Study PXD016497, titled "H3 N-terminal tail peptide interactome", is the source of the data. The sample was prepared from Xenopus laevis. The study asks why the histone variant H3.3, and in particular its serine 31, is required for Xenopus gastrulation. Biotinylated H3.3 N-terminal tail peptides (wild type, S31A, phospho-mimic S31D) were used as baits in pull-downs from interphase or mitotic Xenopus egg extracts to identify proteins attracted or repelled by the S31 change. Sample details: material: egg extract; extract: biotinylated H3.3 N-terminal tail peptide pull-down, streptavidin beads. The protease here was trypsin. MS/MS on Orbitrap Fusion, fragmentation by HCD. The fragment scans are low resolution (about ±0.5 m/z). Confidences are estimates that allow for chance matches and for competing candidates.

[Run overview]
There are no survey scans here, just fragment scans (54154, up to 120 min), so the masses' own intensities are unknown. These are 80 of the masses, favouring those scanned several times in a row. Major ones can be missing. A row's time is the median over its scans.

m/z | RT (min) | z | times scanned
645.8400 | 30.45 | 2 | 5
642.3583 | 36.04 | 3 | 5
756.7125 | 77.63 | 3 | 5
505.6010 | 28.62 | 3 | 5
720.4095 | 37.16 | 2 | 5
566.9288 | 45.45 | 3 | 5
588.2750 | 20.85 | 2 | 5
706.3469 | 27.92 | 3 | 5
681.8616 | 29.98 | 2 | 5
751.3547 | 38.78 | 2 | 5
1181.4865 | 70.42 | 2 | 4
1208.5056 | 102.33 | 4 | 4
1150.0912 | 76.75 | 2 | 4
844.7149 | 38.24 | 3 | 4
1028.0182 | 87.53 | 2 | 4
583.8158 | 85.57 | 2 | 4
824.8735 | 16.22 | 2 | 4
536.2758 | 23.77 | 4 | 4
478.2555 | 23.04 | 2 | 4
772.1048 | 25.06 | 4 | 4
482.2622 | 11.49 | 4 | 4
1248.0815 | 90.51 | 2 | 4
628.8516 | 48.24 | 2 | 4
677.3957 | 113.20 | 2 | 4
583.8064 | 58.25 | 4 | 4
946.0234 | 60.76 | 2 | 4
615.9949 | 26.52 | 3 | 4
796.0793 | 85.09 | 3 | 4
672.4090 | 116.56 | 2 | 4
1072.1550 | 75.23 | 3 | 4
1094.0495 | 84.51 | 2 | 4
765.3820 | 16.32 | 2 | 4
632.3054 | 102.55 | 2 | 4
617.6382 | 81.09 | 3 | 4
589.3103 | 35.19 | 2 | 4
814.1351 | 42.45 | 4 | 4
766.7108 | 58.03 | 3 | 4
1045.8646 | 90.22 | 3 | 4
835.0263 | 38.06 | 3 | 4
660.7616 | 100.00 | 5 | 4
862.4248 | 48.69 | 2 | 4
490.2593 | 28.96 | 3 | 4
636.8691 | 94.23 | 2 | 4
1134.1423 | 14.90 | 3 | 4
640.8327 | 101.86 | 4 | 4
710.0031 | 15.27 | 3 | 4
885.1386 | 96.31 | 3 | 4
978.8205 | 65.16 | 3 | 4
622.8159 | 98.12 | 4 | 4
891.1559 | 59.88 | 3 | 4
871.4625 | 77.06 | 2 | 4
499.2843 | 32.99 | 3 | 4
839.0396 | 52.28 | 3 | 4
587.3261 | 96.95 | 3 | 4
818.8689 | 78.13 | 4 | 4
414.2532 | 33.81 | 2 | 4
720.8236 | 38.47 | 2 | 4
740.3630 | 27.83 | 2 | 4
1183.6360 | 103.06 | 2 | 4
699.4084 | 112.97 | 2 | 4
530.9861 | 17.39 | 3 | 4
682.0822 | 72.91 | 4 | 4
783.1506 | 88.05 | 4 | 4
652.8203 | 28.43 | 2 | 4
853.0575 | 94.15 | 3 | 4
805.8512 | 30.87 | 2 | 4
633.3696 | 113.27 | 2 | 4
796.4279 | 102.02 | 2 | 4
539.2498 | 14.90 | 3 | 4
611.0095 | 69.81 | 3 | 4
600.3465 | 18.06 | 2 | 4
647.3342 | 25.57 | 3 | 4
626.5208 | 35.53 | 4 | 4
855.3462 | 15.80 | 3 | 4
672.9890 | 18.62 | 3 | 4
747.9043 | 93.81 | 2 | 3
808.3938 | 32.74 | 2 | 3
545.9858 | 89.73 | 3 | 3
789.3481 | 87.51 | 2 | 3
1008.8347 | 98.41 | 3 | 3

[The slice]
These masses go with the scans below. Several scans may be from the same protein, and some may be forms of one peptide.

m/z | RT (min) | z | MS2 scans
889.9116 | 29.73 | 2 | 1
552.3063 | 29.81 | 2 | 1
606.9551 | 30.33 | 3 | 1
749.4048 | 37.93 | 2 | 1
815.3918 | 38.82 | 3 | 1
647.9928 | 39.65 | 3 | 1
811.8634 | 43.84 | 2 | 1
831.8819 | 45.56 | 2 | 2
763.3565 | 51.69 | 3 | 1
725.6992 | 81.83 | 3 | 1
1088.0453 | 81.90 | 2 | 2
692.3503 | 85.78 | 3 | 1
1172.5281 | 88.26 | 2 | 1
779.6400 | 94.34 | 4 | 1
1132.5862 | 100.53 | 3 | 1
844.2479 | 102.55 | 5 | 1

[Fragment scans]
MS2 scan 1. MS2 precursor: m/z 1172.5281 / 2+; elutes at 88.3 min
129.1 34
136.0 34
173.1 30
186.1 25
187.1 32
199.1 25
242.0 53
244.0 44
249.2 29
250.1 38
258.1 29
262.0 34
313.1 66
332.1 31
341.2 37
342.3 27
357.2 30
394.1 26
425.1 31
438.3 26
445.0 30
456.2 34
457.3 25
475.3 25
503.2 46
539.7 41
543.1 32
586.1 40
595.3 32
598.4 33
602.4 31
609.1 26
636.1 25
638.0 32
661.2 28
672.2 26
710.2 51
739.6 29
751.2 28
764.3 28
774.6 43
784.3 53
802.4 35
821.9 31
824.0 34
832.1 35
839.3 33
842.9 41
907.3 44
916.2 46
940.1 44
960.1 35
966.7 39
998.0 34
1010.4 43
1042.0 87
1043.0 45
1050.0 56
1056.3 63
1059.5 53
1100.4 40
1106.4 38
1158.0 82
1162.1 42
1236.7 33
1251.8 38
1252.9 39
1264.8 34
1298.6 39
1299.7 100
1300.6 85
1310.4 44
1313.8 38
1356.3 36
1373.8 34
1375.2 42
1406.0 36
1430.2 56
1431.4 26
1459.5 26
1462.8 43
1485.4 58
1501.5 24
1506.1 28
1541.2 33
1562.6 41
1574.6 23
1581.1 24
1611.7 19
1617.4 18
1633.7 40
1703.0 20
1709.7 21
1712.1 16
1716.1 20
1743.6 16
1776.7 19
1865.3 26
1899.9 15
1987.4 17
Candidate peptides:
1) NM(+15.99)PSGVQEGEPFSEEAMLFTK: 0.90
Protein: Staphylococcal nuclease domain-containing protein (snd1.L, A0A8J0ULR2)
Annotated peaks: 129.1: y1-H2O | 244.0: b2-H2O | 262.0: b2 | 503.2: b5 | 710.2: y6 | 839.3: y7 | 916.2: b9 | 1042.0: y19++ | 1299.7: y11 | 1300.6: y11 M+1 | 1485.4: y13 | 1617.4: b15-NH3

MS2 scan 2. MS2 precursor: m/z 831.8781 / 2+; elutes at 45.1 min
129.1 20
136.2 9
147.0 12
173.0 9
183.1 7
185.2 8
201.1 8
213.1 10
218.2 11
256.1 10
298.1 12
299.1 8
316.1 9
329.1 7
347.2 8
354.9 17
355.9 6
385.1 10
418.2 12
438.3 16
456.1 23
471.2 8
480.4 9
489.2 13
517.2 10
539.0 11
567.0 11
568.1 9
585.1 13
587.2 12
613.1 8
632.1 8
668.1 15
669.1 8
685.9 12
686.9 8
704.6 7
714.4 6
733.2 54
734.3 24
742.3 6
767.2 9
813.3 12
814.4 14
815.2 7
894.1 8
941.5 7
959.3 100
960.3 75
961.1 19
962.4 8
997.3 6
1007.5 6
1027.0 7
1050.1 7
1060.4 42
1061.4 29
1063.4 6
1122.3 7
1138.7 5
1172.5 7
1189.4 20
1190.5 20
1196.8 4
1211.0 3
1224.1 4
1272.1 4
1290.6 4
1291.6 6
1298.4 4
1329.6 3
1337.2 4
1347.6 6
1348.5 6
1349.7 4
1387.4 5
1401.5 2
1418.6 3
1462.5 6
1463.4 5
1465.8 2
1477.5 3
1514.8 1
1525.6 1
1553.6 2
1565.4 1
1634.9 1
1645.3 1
Candidate peptides:
1) EADGTETPEPFAAEAK: 0.99
Protein: a variant or close relative of Staphylococcal nuclease domain-containing protein (snd1.L, A0A8J0ULR2)
Annotated peaks: 129.1: y1-H2O | 147.0: y1 | 173.0: a2 | 183.1: b2-H2O | 218.2: y2 | 298.1: b3-H2O | 316.1: b3 | 329.1: y3-H2O | 347.2: y3 | 354.9: b4-H2O | 418.2: y4 | 456.1: b5-H2O | 480.4: y9++ | 489.2: y5 | 585.1: b6-H2O | 733.2: y7 | 734.3: y7 M+1 | 767.2: y15++ | 941.5: y9-H2O | 959.3: y9 | 960.3: y9 M+1 | 1060.4: y10 | 1061.4: y10 M+1 | 1172.5: y11-NH3 | 1189.4: y11 | 1290.6: y12 | 1298.4: b13-H2O | 1329.6: y13-H2O | 1347.6: y13 | 1462.5: y14 | 1463.4: y14 M+1

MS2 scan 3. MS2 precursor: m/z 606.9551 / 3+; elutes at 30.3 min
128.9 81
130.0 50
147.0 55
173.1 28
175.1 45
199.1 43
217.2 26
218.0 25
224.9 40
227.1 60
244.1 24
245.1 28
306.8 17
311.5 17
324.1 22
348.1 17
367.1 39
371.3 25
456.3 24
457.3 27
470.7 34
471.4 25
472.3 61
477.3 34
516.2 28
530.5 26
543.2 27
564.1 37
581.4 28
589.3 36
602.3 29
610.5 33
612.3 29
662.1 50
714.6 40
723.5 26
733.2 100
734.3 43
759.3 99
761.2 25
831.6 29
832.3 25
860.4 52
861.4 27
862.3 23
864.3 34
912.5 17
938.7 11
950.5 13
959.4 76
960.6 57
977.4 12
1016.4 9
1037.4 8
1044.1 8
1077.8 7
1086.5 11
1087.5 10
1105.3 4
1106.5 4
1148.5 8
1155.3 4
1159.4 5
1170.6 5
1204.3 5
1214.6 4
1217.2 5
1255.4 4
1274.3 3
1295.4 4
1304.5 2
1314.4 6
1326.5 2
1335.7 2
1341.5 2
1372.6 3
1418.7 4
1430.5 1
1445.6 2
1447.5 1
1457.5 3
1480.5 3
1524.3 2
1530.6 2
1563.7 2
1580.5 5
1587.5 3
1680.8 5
Relative to scan 2, this peptide measures about 156.10 Da heavier. Recurring here: scan 2's y1, y7 and y9. Shifted by that mass: scan 2's b3 to 472.3 (b4 here).
Candidate peptides:
1) READGTETPEPFAAEAK: 0.99
Protein: a variant or close relative of Staphylococcal nuclease domain-containing protein (snd1.L, A0A8J0ULR2)
Annotated peaks: 128.9: a1 or y1-H2O | 147.0: y1 | 245.1: y5++ | 367.1: y7++ | 472.3: b4 | 602.3: a6 | 612.3: b6-H2O | 733.2: y7 | 734.3: y7 M+1 | 759.3: b7 | 831.6: y16++ | 860.4: b8 | 861.4: b8 M+1 | 959.4: y9 | 1086.5: b10 | 1445.6: y14-NH3

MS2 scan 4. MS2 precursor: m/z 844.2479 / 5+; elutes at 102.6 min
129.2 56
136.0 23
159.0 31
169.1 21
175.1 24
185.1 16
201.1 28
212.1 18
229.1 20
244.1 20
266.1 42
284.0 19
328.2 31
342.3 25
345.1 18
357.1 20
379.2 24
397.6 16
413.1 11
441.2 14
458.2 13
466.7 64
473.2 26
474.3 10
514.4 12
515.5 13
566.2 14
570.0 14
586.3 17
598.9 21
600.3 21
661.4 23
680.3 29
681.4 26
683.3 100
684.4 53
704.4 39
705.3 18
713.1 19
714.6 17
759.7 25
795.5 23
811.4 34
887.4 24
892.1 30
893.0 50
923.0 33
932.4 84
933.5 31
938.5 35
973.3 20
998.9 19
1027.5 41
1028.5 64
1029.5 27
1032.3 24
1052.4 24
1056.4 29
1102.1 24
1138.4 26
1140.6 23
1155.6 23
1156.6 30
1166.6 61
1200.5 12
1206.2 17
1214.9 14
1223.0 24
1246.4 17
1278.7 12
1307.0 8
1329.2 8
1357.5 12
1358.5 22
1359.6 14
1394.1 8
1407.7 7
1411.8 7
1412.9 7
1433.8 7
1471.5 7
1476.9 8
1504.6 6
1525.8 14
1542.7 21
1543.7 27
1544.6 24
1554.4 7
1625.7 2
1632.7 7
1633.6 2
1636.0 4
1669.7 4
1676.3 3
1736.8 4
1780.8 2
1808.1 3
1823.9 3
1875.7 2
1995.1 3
Candidate peptides:
1) INELTGIKESDTGLAPPALWDLAADKQTLQSEQPLQVAR: 0.99
Protein: 26S proteasome regulatory subunit 7 (psmc2, P46472)
Annotated peaks: 159.0: W immonium | 175.1: y1 | 229.1: y2-NH3 | 328.2: y3-NH3 | 342.3: y6++ | 345.1: y3 | 357.1: b3 | 473.2: y4 | 474.3: y4 M+1 | 514.4: y9++ | 586.3: y5 | 600.3: a6 | 683.3: y6 | 684.4: y6 M+1 | 704.4: y19+++ | 811.4: y7 | 1027.5: y9 | 1056.4: y19++ | 1155.6: y10 | 1200.5: b11 | 1329.2: y24-H2O++ | 1358.5: b13 | 1359.6: b13 M+1 | 1471.5: b14 | 1525.8: b15-NH3 | 1542.7: b15 | 1625.7: y14 | 1736.8: b17 | 1823.9: y34++

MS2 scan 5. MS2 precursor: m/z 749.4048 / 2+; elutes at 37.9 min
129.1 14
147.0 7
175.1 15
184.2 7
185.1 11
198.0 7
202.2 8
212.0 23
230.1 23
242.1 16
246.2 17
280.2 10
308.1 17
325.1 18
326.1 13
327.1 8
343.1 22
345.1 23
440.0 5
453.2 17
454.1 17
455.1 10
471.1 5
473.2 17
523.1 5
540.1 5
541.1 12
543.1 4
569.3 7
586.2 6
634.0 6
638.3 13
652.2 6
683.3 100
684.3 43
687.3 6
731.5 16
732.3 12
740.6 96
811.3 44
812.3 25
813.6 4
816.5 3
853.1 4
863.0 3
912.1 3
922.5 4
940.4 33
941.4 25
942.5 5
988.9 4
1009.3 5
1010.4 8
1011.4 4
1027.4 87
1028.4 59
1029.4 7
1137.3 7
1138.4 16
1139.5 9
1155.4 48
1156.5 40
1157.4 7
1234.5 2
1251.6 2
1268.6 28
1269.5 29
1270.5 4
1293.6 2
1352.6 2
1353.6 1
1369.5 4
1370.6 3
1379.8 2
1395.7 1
Against scan 4, the neutral mass is about 2719.41 Da lighter. Shared peaks include that scan's y1, y3, y4, y5, y6, y7, y9 and y10.
Candidate peptides:
1) QTLQSEQPLQVAR: 0.99
Protein: 26S proteasome regulatory subunit 7 (psmc2, P46472)
Annotated peaks: 175.1: y1 | 212.0: b2-H2O | 230.1: b2 | 246.2: y2 | 325.1: b3-H2O | 343.1: b3 | 345.1: y3 | 453.2: b4-H2O | 454.1: b4-NH3 | 471.1: b4 | 473.2: y4 | 540.1: b5-H2O | 541.1: b5-NH3 | 586.2: y5 | 683.3: y6 | 684.3: y6 M+1 | 687.3: b6 | 740.6: prec-H2O++ | 811.3: y7 | 812.3: y7 M+1 | 922.5: y8-H2O | 940.4: y8 | 941.4: y8 M+1 | 1010.4: y9-NH3 | 1011.4: y9-NH3 M+1 | 1027.4: y9 | 1028.4: y9 M+1 | 1138.4: y10-NH3 | 1139.5: y10-NH3 M+1 | 1155.4: y10 | 1156.5: y10 M+1 | 1234.5: b11-H2O | 1251.6: y11-NH3 | 1268.6: y11 | 1352.6: y12-NH3 | 1353.6: y12-NH3 M+1 | 1369.5: y12 | 1370.6: y12 M+1

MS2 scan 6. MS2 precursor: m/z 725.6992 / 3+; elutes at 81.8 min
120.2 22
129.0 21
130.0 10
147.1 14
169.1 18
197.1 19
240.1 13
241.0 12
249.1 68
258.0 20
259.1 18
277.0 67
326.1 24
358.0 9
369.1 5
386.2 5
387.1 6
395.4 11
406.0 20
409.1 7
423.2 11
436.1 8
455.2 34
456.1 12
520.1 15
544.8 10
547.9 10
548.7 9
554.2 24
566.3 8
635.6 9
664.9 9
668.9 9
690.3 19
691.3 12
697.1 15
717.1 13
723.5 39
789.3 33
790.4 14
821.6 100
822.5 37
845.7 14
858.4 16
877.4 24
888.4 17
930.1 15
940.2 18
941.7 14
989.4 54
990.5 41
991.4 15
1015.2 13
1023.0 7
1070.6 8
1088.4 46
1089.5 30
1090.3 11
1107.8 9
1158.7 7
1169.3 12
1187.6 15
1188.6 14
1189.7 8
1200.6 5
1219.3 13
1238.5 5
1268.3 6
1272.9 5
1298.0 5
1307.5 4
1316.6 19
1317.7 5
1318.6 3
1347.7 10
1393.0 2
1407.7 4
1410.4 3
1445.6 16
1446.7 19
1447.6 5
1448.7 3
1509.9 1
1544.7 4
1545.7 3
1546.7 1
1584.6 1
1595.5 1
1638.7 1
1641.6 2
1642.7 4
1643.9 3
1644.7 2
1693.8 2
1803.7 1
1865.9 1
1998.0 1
Candidate peptides:
1) FEEQPVEEVVTVVEEKER: 0.99
Protein: Staphylococcal nuclease domain-containing protein (snd1.L, A0A8J0ULR2)
Annotated peaks: 249.1: a2 | 277.0: b2 | 406.0: b3 | 544.8: y9++ | 547.9: y14+++ | 690.3: y5 | 723.5: y12++ | 789.3: y6 | 790.4: y6 M+1 | 821.6: y14++ | 888.4: y7 | 989.4: y8 | 990.5: y8 M+1 | 1088.4: y9 | 1089.5: y9 M+1 | 1187.6: y10 | 1188.6: y10 M+1 | 1316.6: y11 | 1317.7: y11 M+1 | 1445.6: y12 | 1544.7: y13 | 1545.7: y13 M+1

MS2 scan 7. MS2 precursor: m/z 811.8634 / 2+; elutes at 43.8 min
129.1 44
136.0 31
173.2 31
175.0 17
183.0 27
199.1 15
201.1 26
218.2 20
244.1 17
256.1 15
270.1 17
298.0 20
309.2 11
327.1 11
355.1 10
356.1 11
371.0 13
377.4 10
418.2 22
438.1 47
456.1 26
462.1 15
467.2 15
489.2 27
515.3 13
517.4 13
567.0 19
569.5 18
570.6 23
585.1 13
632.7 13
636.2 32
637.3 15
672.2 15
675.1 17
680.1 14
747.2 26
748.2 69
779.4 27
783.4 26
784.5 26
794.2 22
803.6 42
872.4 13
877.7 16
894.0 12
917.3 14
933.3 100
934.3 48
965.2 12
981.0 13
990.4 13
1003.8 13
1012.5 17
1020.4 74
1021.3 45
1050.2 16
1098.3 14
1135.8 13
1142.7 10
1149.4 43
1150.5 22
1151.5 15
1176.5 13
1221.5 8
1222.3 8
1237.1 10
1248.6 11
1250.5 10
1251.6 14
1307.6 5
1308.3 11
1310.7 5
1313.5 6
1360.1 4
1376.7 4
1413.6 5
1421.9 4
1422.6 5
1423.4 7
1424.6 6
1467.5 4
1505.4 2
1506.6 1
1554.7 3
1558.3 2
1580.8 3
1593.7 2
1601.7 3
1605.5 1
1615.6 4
Candidate peptides:
1) EADGTESPEAFAAEAK: 0.99
Protein: Staphylococcal nuclease domain-containing protein (snd1.L, A0A8J0ULR2)
Annotated peaks: 129.1: y1-H2O | 173.2: a2 | 183.0: b2-H2O | 201.1: b2 | 218.2: y2 | 298.0: b3-H2O | 355.1: b4-H2O | 418.2: y4 | 456.1: b5-H2O | 467.2: y9++ | 489.2: y5 | 585.1: b6-H2O | 636.2: y6 | 637.3: y6 M+1 | 672.2: b7-H2O | 747.2: y15++ | 803.6: prec-NH3++ | 933.3: y9 | 934.3: y9 M+1 | 1020.4: y10 | 1021.3: y10 M+1 | 1149.4: y11 | 1150.5: y11 M+1 | 1250.5: y12 | 1307.6: y13 | 1422.6: y14

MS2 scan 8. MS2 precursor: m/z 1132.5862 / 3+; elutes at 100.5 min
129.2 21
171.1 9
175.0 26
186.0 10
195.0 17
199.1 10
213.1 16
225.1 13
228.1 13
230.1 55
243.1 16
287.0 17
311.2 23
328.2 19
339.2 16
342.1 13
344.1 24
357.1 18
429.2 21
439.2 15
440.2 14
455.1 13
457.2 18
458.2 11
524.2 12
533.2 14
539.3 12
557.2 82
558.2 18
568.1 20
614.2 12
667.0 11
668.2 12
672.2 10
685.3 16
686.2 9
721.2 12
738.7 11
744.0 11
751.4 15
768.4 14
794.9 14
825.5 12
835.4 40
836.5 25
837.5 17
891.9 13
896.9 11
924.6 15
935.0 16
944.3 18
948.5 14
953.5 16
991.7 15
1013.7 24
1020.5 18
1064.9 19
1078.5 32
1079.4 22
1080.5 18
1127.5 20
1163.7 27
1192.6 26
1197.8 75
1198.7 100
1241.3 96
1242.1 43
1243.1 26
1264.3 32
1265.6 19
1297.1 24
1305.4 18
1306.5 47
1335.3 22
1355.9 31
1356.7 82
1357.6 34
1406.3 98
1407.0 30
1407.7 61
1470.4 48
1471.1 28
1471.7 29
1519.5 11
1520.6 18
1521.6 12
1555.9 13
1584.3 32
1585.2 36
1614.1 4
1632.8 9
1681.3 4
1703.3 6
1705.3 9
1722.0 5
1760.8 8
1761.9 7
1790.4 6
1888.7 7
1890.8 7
Candidate peptides:
1) TQGGIEVTESPGLTHQQLLSQIQDYDGLIVR: 0.99
Protein: D-3-phosphoglycerate dehydrogenase (phgdh.S, A1L3N1)
Annotated peaks: 175.0: y1 | 213.1: b2-NH3 | 230.1: b2 | 287.0: b3 | 344.1: b4 | 429.2: a5 | 439.2: b5-H2O | 457.2: b5 | 557.2: y5 | 558.2: y5 M+1 | 568.1: b6-H2O | 668.2: b7-NH3 | 672.2: y6 | 685.3: b7 | 686.2: b7 M+1 | 768.4: b8-H2O | 835.4: y7 | 836.5: y7 M+1 | 1013.7: y17++ | 1078.5: y9 | 1079.4: y9 M+1 | 1197.8: y21++ | 1241.3: y22++ | 1355.9: y24++ | 1470.4: y26++ | 1519.5: y13 | 1584.3: y29++ | 1632.8: y14 | 1760.8: y15 | 1761.9: y15 M+1 | 1888.7: y16

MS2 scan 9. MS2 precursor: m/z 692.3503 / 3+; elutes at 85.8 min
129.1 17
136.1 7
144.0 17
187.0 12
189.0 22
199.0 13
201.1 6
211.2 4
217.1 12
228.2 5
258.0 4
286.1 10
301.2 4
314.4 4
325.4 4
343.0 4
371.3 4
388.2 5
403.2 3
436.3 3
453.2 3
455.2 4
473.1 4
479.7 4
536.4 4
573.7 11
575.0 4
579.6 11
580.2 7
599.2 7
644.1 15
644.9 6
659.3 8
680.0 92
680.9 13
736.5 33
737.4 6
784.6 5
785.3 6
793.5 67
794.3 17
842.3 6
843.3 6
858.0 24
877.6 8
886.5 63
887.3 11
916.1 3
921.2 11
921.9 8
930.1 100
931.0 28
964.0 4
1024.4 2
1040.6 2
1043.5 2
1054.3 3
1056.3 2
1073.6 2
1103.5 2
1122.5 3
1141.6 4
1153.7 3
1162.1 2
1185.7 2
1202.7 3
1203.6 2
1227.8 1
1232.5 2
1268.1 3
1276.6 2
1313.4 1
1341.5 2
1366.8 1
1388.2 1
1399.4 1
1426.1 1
Candidate peptides:
1) DTSGENIAESLVAEGLASRR: 0.99
Protein: Staphylococcal nuclease domain-containing protein (snd1.L, A0A8J0ULR2)
Annotated peaks: 189.0: a2 | 199.0: b2-H2O | 217.1: b2 | 286.1: b3-H2O | 479.7: y9++ | 536.4: y10++ | 579.6: y11++ | 644.1: b13++ or y12++ | 659.3: y6 | 680.0: y13++ | 736.5: y14++ | 793.5: y15++ | 858.0: y16++ | 877.6: y17-H2O++ | 886.5: y17++ | 921.2: y18-H2O++ | 930.1: y18++ | 1141.6: y11-NH3

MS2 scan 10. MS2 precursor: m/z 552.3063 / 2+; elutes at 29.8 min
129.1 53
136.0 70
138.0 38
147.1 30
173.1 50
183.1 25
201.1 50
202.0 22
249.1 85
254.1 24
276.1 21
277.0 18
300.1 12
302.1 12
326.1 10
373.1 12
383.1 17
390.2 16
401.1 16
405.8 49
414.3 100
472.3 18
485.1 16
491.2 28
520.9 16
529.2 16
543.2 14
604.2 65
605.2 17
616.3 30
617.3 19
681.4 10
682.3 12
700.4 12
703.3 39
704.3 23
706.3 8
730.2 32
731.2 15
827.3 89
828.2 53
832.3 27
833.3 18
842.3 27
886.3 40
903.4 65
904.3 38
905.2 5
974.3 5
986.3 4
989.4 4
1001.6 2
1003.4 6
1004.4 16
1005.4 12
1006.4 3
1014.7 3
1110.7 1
Candidate peptides:
1) VTAEVLTAGSR: 0.99
Protein: D-3-phosphoglycerate dehydrogenase (phgdh.S, A1L3N1)
Annotated peaks: 173.1: a2 | 183.1: b2-H2O | 201.1: b2 | 254.1: b3-H2O | 373.1: a4 or y4-NH3 | 383.1: b4-H2O | 390.2: y4 | 401.1: b4 | 491.2: y5 | 543.2: prec-H2O++ | 604.2: y6 | 605.2: y6 M+1 | 703.3: y7 | 704.3: y7 M+1 | 832.3: y8 | 833.3: y8 M+1 | 842.3: b9 | 903.4: y9 | 904.3: y9 M+1 | 986.3: y10-H2O | 1004.4: y10 | 1005.4: y10 M+1

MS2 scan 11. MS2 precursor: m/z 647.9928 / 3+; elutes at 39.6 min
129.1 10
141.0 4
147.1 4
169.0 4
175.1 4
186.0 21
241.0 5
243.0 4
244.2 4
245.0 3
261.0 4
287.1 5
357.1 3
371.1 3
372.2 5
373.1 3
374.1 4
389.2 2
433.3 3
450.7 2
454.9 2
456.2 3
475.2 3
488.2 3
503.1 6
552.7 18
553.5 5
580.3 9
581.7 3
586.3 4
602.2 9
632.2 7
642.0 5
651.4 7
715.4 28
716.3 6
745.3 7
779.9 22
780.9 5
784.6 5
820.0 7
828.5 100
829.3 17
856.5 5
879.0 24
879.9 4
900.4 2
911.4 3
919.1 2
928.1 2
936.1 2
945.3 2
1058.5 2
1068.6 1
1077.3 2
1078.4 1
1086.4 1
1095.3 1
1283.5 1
Candidate peptides:
1) ANTPEQSRLAELEEQAR: 0.99
Protein: Staphylococcal nuclease domain-containing protein (snd1.L, A0A8J0ULR2)
Annotated peaks: 169.0: b2-NH3 | 175.1: y1 | 186.0: b2 | 287.1: b3 | 357.1: y3-NH3 | 374.1: y3 | 503.1: y4 | 552.7: y14+++ | 580.3: y15-H2O+++ | 632.2: y5 | 651.4: y11++ | 715.4: y12++ | 745.3: y6 | 779.9: y13++ | 828.5: y14++ | 879.0: y15++ | 936.1: y16++ | 945.3: y8 | 1058.5: y9 | 1068.6: b10

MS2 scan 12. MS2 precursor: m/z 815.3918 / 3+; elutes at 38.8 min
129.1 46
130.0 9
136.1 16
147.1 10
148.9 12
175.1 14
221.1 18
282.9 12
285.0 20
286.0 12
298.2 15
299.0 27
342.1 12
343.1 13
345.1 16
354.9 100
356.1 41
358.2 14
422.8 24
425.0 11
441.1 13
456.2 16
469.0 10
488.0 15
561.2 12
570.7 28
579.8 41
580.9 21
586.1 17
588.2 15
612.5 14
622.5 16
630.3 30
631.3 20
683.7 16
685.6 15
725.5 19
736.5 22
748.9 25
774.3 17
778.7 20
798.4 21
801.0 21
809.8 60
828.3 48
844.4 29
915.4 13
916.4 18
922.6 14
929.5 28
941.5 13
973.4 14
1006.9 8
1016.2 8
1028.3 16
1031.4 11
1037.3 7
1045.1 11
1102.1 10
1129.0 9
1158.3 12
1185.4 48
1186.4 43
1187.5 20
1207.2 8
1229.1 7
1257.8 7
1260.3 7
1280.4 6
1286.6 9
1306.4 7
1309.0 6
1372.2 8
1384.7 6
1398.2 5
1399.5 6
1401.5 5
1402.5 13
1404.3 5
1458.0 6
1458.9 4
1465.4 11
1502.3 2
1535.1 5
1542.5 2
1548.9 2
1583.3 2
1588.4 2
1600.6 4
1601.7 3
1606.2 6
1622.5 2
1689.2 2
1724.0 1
Candidate peptides:
1) RAAASQQDSKDTPDEPWAFPAR: 0.99
Protein: Staphylococcal nuclease domain-containing protein (snd1.L, A0A8J0ULR2)
Annotated peaks: 129.1: a1 | 175.1: y1 | 299.0: b3 | 343.1: y3 | 422.8: y7++ | 561.2: y5 | 570.7: b11-H2O++ | 579.8: b11++ | 630.3: b12++ | 736.5: b14++ | 801.0: b15++ | 828.3: b8 | 844.4: y7 | 915.4: b9 | 973.4: y8 | 1158.3: b11 | 1185.4: y10 | 1186.4: y10 M+1 | 1286.6: y11 | 1401.5: y12 | 1600.6: b15 | 1601.7: b15 M+1

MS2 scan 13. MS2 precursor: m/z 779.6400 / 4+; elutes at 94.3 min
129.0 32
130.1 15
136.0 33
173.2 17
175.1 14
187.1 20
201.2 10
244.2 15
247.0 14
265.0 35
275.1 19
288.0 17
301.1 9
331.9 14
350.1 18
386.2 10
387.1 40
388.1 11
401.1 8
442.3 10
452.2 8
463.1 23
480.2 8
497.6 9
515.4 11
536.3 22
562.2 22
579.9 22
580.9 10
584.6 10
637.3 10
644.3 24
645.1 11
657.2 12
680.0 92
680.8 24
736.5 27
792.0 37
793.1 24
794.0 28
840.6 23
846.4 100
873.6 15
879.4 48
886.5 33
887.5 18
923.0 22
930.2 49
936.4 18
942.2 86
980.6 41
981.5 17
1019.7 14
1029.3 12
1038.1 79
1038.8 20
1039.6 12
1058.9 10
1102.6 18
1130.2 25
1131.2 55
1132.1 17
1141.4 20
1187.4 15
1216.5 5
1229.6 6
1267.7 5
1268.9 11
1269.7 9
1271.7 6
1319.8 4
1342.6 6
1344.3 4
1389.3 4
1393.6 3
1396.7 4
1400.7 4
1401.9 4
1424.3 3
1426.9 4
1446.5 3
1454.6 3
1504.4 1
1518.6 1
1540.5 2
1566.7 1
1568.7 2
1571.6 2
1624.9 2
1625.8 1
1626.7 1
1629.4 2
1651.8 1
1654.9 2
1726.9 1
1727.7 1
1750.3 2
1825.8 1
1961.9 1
Compared with scan 9, this peptide measures about 1040.50 Da heavier. Shared peaks include that scan's y10++, y11++, y13++, y14++, y17++ and y18++.
Candidate peptides:
1) EYGMVYLGKDTSGENIAESLVAEGLASRR: 0.99
Protein: a variant or close relative of Staphylococcal nuclease domain-containing protein (snd1.L, A0A8J0ULR2)
Annotated peaks: 136.0: Y immonium | 175.1: y1 | 265.0: a2 | 275.1: b2-H2O | 350.1: b3 | 463.1: b4-H2O | 536.3: y10++ | 562.2: b5-H2O | 579.9: y11++ | 644.3: y12++ | 680.0: y13++ | 736.5: y14++ | 792.0: y23+++ | 846.4: y24+++ | 879.4: b16++ or y25+++ | 886.5: y17++ | 923.0: y26+++ | 930.2: y18++ | 942.2: y27+++ | 980.6: y19++ | 1029.3: y20-H2O++ | 1038.1: y20++ | 1187.4: y23++ | 1268.9: y24++ | 1393.6: b27++

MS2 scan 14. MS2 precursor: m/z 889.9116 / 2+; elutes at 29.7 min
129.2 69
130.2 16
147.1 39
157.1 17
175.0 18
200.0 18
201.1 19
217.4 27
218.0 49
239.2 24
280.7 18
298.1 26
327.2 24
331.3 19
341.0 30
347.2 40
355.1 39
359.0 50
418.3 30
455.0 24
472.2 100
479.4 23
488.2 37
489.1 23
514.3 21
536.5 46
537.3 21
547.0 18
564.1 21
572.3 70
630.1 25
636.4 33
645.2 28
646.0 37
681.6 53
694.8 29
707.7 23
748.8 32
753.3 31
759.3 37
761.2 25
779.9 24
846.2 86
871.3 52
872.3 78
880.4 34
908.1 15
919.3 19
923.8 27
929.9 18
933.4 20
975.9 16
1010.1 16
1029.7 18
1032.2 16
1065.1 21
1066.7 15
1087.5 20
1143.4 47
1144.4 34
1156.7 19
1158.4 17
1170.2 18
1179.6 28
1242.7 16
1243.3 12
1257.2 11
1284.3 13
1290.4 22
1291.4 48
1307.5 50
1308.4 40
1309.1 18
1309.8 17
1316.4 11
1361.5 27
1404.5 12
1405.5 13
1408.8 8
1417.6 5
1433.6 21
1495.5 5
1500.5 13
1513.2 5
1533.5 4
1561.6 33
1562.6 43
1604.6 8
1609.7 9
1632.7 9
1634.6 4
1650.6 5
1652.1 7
Compared with scan 7, the neutral mass is about 156.10 Da heavier. Recurring here: scan 7's y2, y4, y6, y9 and y13.
Candidate peptides:
1) READGTESPEAFAAEAK: 0.99
Protein: Staphylococcal nuclease domain-containing protein (snd1.L, A0A8J0ULR2)
Annotated peaks: 129.2: a1 | 147.1: y1 | 200.0: y2-H2O | 201.1: y2-NH3 | 218.0: y2 | 347.2: y3 | 418.3: y4 | 472.2: b4 | 572.3: b11++ | 630.1: b6 | 636.4: y6 | 646.0: b12++ | 759.3: b7 | 846.2: b8 | 933.4: y9 | 1143.4: b11 | 1144.4: b11 M+1 | 1290.4: b12 | 1307.5: y13 | 1308.4: y13 M+1 | 1361.5: b13 | 1405.5: y14-NH3 | 1561.6: b15 | 1632.7: b16

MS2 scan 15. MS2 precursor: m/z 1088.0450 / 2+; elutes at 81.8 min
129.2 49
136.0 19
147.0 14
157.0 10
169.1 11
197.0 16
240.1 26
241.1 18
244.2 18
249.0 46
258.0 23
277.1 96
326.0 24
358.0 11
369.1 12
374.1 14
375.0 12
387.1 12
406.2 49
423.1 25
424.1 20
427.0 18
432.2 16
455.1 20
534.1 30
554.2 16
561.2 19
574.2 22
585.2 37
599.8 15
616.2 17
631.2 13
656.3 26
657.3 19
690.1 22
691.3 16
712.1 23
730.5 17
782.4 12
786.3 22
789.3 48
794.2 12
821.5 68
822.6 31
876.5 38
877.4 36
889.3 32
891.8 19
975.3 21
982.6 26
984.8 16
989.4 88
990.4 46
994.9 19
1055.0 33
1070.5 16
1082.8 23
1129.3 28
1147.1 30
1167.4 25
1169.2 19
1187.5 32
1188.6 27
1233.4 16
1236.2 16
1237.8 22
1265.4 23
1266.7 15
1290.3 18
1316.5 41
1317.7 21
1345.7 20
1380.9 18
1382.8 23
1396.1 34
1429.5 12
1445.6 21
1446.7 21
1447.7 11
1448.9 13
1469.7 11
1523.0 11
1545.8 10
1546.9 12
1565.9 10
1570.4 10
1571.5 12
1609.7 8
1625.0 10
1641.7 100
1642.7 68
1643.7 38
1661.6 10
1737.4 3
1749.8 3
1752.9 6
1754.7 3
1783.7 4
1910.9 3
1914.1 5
The same neutral mass as scan 6, in a different charge state and at about the same time. Recurring here: scan 6's b3, y5, y6, y8, y10, y11, y12 and y14++.
Candidate peptides:
1) FEEQPVEEVVTVVEEKER: 0.99
Protein: Staphylococcal nuclease domain-containing protein (snd1.L, A0A8J0ULR2)
Annotated peaks: 157.0: y1-H2O | 249.0: a2 | 277.1: b2 | 406.2: b3 | 432.2: y3 | 534.1: b4 | 561.2: y4 | 631.2: b5 | 690.1: y5 | 712.1: b6-H2O | 789.3: y6 | 821.5: y14++ | 989.4: y8 | 990.4: y8 M+1 | 1070.5: y9-H2O or b9-NH3 | 1187.5: y10 | 1188.6: y10 M+1 | 1316.5: y11 | 1317.7: y11 M+1 | 1445.6: y12 | 1446.7: y12 M+1 | 1641.7: y14 | 1642.7: y14 M+1 | 1752.9: y15-NH3

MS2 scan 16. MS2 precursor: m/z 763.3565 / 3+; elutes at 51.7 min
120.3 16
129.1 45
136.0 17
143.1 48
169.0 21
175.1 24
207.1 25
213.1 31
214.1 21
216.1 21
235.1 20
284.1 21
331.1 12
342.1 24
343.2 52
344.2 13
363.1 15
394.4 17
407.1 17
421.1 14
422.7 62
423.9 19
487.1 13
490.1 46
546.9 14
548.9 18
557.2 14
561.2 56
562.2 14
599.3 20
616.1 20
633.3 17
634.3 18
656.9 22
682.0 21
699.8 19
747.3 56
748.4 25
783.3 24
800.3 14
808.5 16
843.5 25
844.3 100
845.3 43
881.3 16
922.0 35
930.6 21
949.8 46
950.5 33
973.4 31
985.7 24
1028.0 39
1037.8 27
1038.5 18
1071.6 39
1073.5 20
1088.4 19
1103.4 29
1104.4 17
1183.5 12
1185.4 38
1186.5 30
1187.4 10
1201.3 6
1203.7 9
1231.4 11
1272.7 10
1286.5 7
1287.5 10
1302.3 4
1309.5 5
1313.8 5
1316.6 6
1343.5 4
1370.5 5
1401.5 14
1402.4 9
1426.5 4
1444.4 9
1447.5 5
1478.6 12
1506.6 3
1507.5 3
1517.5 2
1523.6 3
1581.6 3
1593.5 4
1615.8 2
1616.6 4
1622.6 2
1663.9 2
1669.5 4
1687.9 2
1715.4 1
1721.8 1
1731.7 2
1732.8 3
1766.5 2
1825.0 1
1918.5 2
Relative to scan 12, the neutral mass is about 156.11 Da lighter. Shared peaks include that scan's y3, y5, y7, y7++, y8, y10, y11 and y12. Moved by the same mass: scan 12's b3 to 143.1 (b2 here), b15 to 1444.4 (b14 here).
Candidate peptides:
1) AAASQQDSKDTPDEPWAFPAR: 0.99
Protein: Staphylococcal nuclease domain-containing protein (snd1.L, A0A8J0ULR2)
Annotated peaks: 143.1: b2 | 175.1: y1 | 343.2: y3 | 422.7: y7++ | 487.1: y8++ | 490.1: y4 | 557.2: b6 | 561.2: y5 | 562.2: y5 M+1 | 747.3: y6 | 748.4: y6 M+1 | 800.3: y14-NH3++ or y14-H2O++ | 844.3: y7 | 845.3: y7 M+1 | 930.6: y16++ | 973.4: y8 | 1037.8: y18++ | 1073.5: y19++ | 1088.4: y9 | 1103.4: b11 | 1104.4: b11 M+1 | 1185.4: y10 | 1186.5: y10 M+1 | 1286.5: y11 | 1401.5: y12 | 1402.4: y12 M+1 | 1426.5: b14-H2O | 1444.4: b14 | 1523.6: b15-H2O | 1616.6: y14 | 1731.7: y15 | 1732.8: y15 M+1

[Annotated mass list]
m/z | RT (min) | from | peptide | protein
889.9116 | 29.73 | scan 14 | READGTESPEAFAAEAK | snd1.L
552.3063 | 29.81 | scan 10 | VTAEVLTAGSR | phgdh.S
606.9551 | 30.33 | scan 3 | READGTETPEPFAAEAK | a variant or close relative of snd1.L
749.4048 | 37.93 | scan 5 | QTLQSEQPLQVAR | psmc2
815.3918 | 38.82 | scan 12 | RAAASQQDSKDTPDEPWAFPAR | snd1.L
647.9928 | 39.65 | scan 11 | ANTPEQSRLAELEEQAR | snd1.L
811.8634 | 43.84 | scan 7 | EADGTESPEAFAAEAK | snd1.L
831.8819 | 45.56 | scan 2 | EADGTETPEPFAAEAK | a variant or close relative of snd1.L
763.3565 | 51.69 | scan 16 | AAASQQDSKDTPDEPWAFPAR | snd1.L
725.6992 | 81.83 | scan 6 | FEEQPVEEVVTVVEEKER | snd1.L
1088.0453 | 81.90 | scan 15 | FEEQPVEEVVTVVEEKER | snd1.L
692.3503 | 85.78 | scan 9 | DTSGENIAESLVAEGLASRR | snd1.L
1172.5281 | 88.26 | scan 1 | NM(+15.99)PSGVQEGEPFSEEAMLFTK | snd1.L
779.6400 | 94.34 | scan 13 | EYGMVYLGKDTSGENIAESLVAEGLASRR | a variant or close relative of snd1.L
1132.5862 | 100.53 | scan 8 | TQGGIEVTESPGLTHQQLLSQIQDYDGLIVR | phgdh.S
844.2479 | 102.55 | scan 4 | INELTGIKESDTGLAPPALWDLAADKQTLQSEQPLQVAR | psmc2

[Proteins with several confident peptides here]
- Scans 1, 2, 3, 6, 7, 9, 11, 12, 13, 14, 15 and 16: 11 peptides of Staphylococcal nuclease domain-containing protein (snd1.L, A0A8J0ULR2) or of its close relatives.
- Scans 4 and 5: 2 peptides of 26S proteasome regulatory subunit 7 (psmc2, P46472). These scans cover residues 59-97 of its 433 residues.
- Scans 8 and 10: 2 peptides of D-3-phosphoglycerate dehydrogenase (phgdh.S, A1L3N1). These scans cover residues 25-55 and 60-70 of its 509 residues.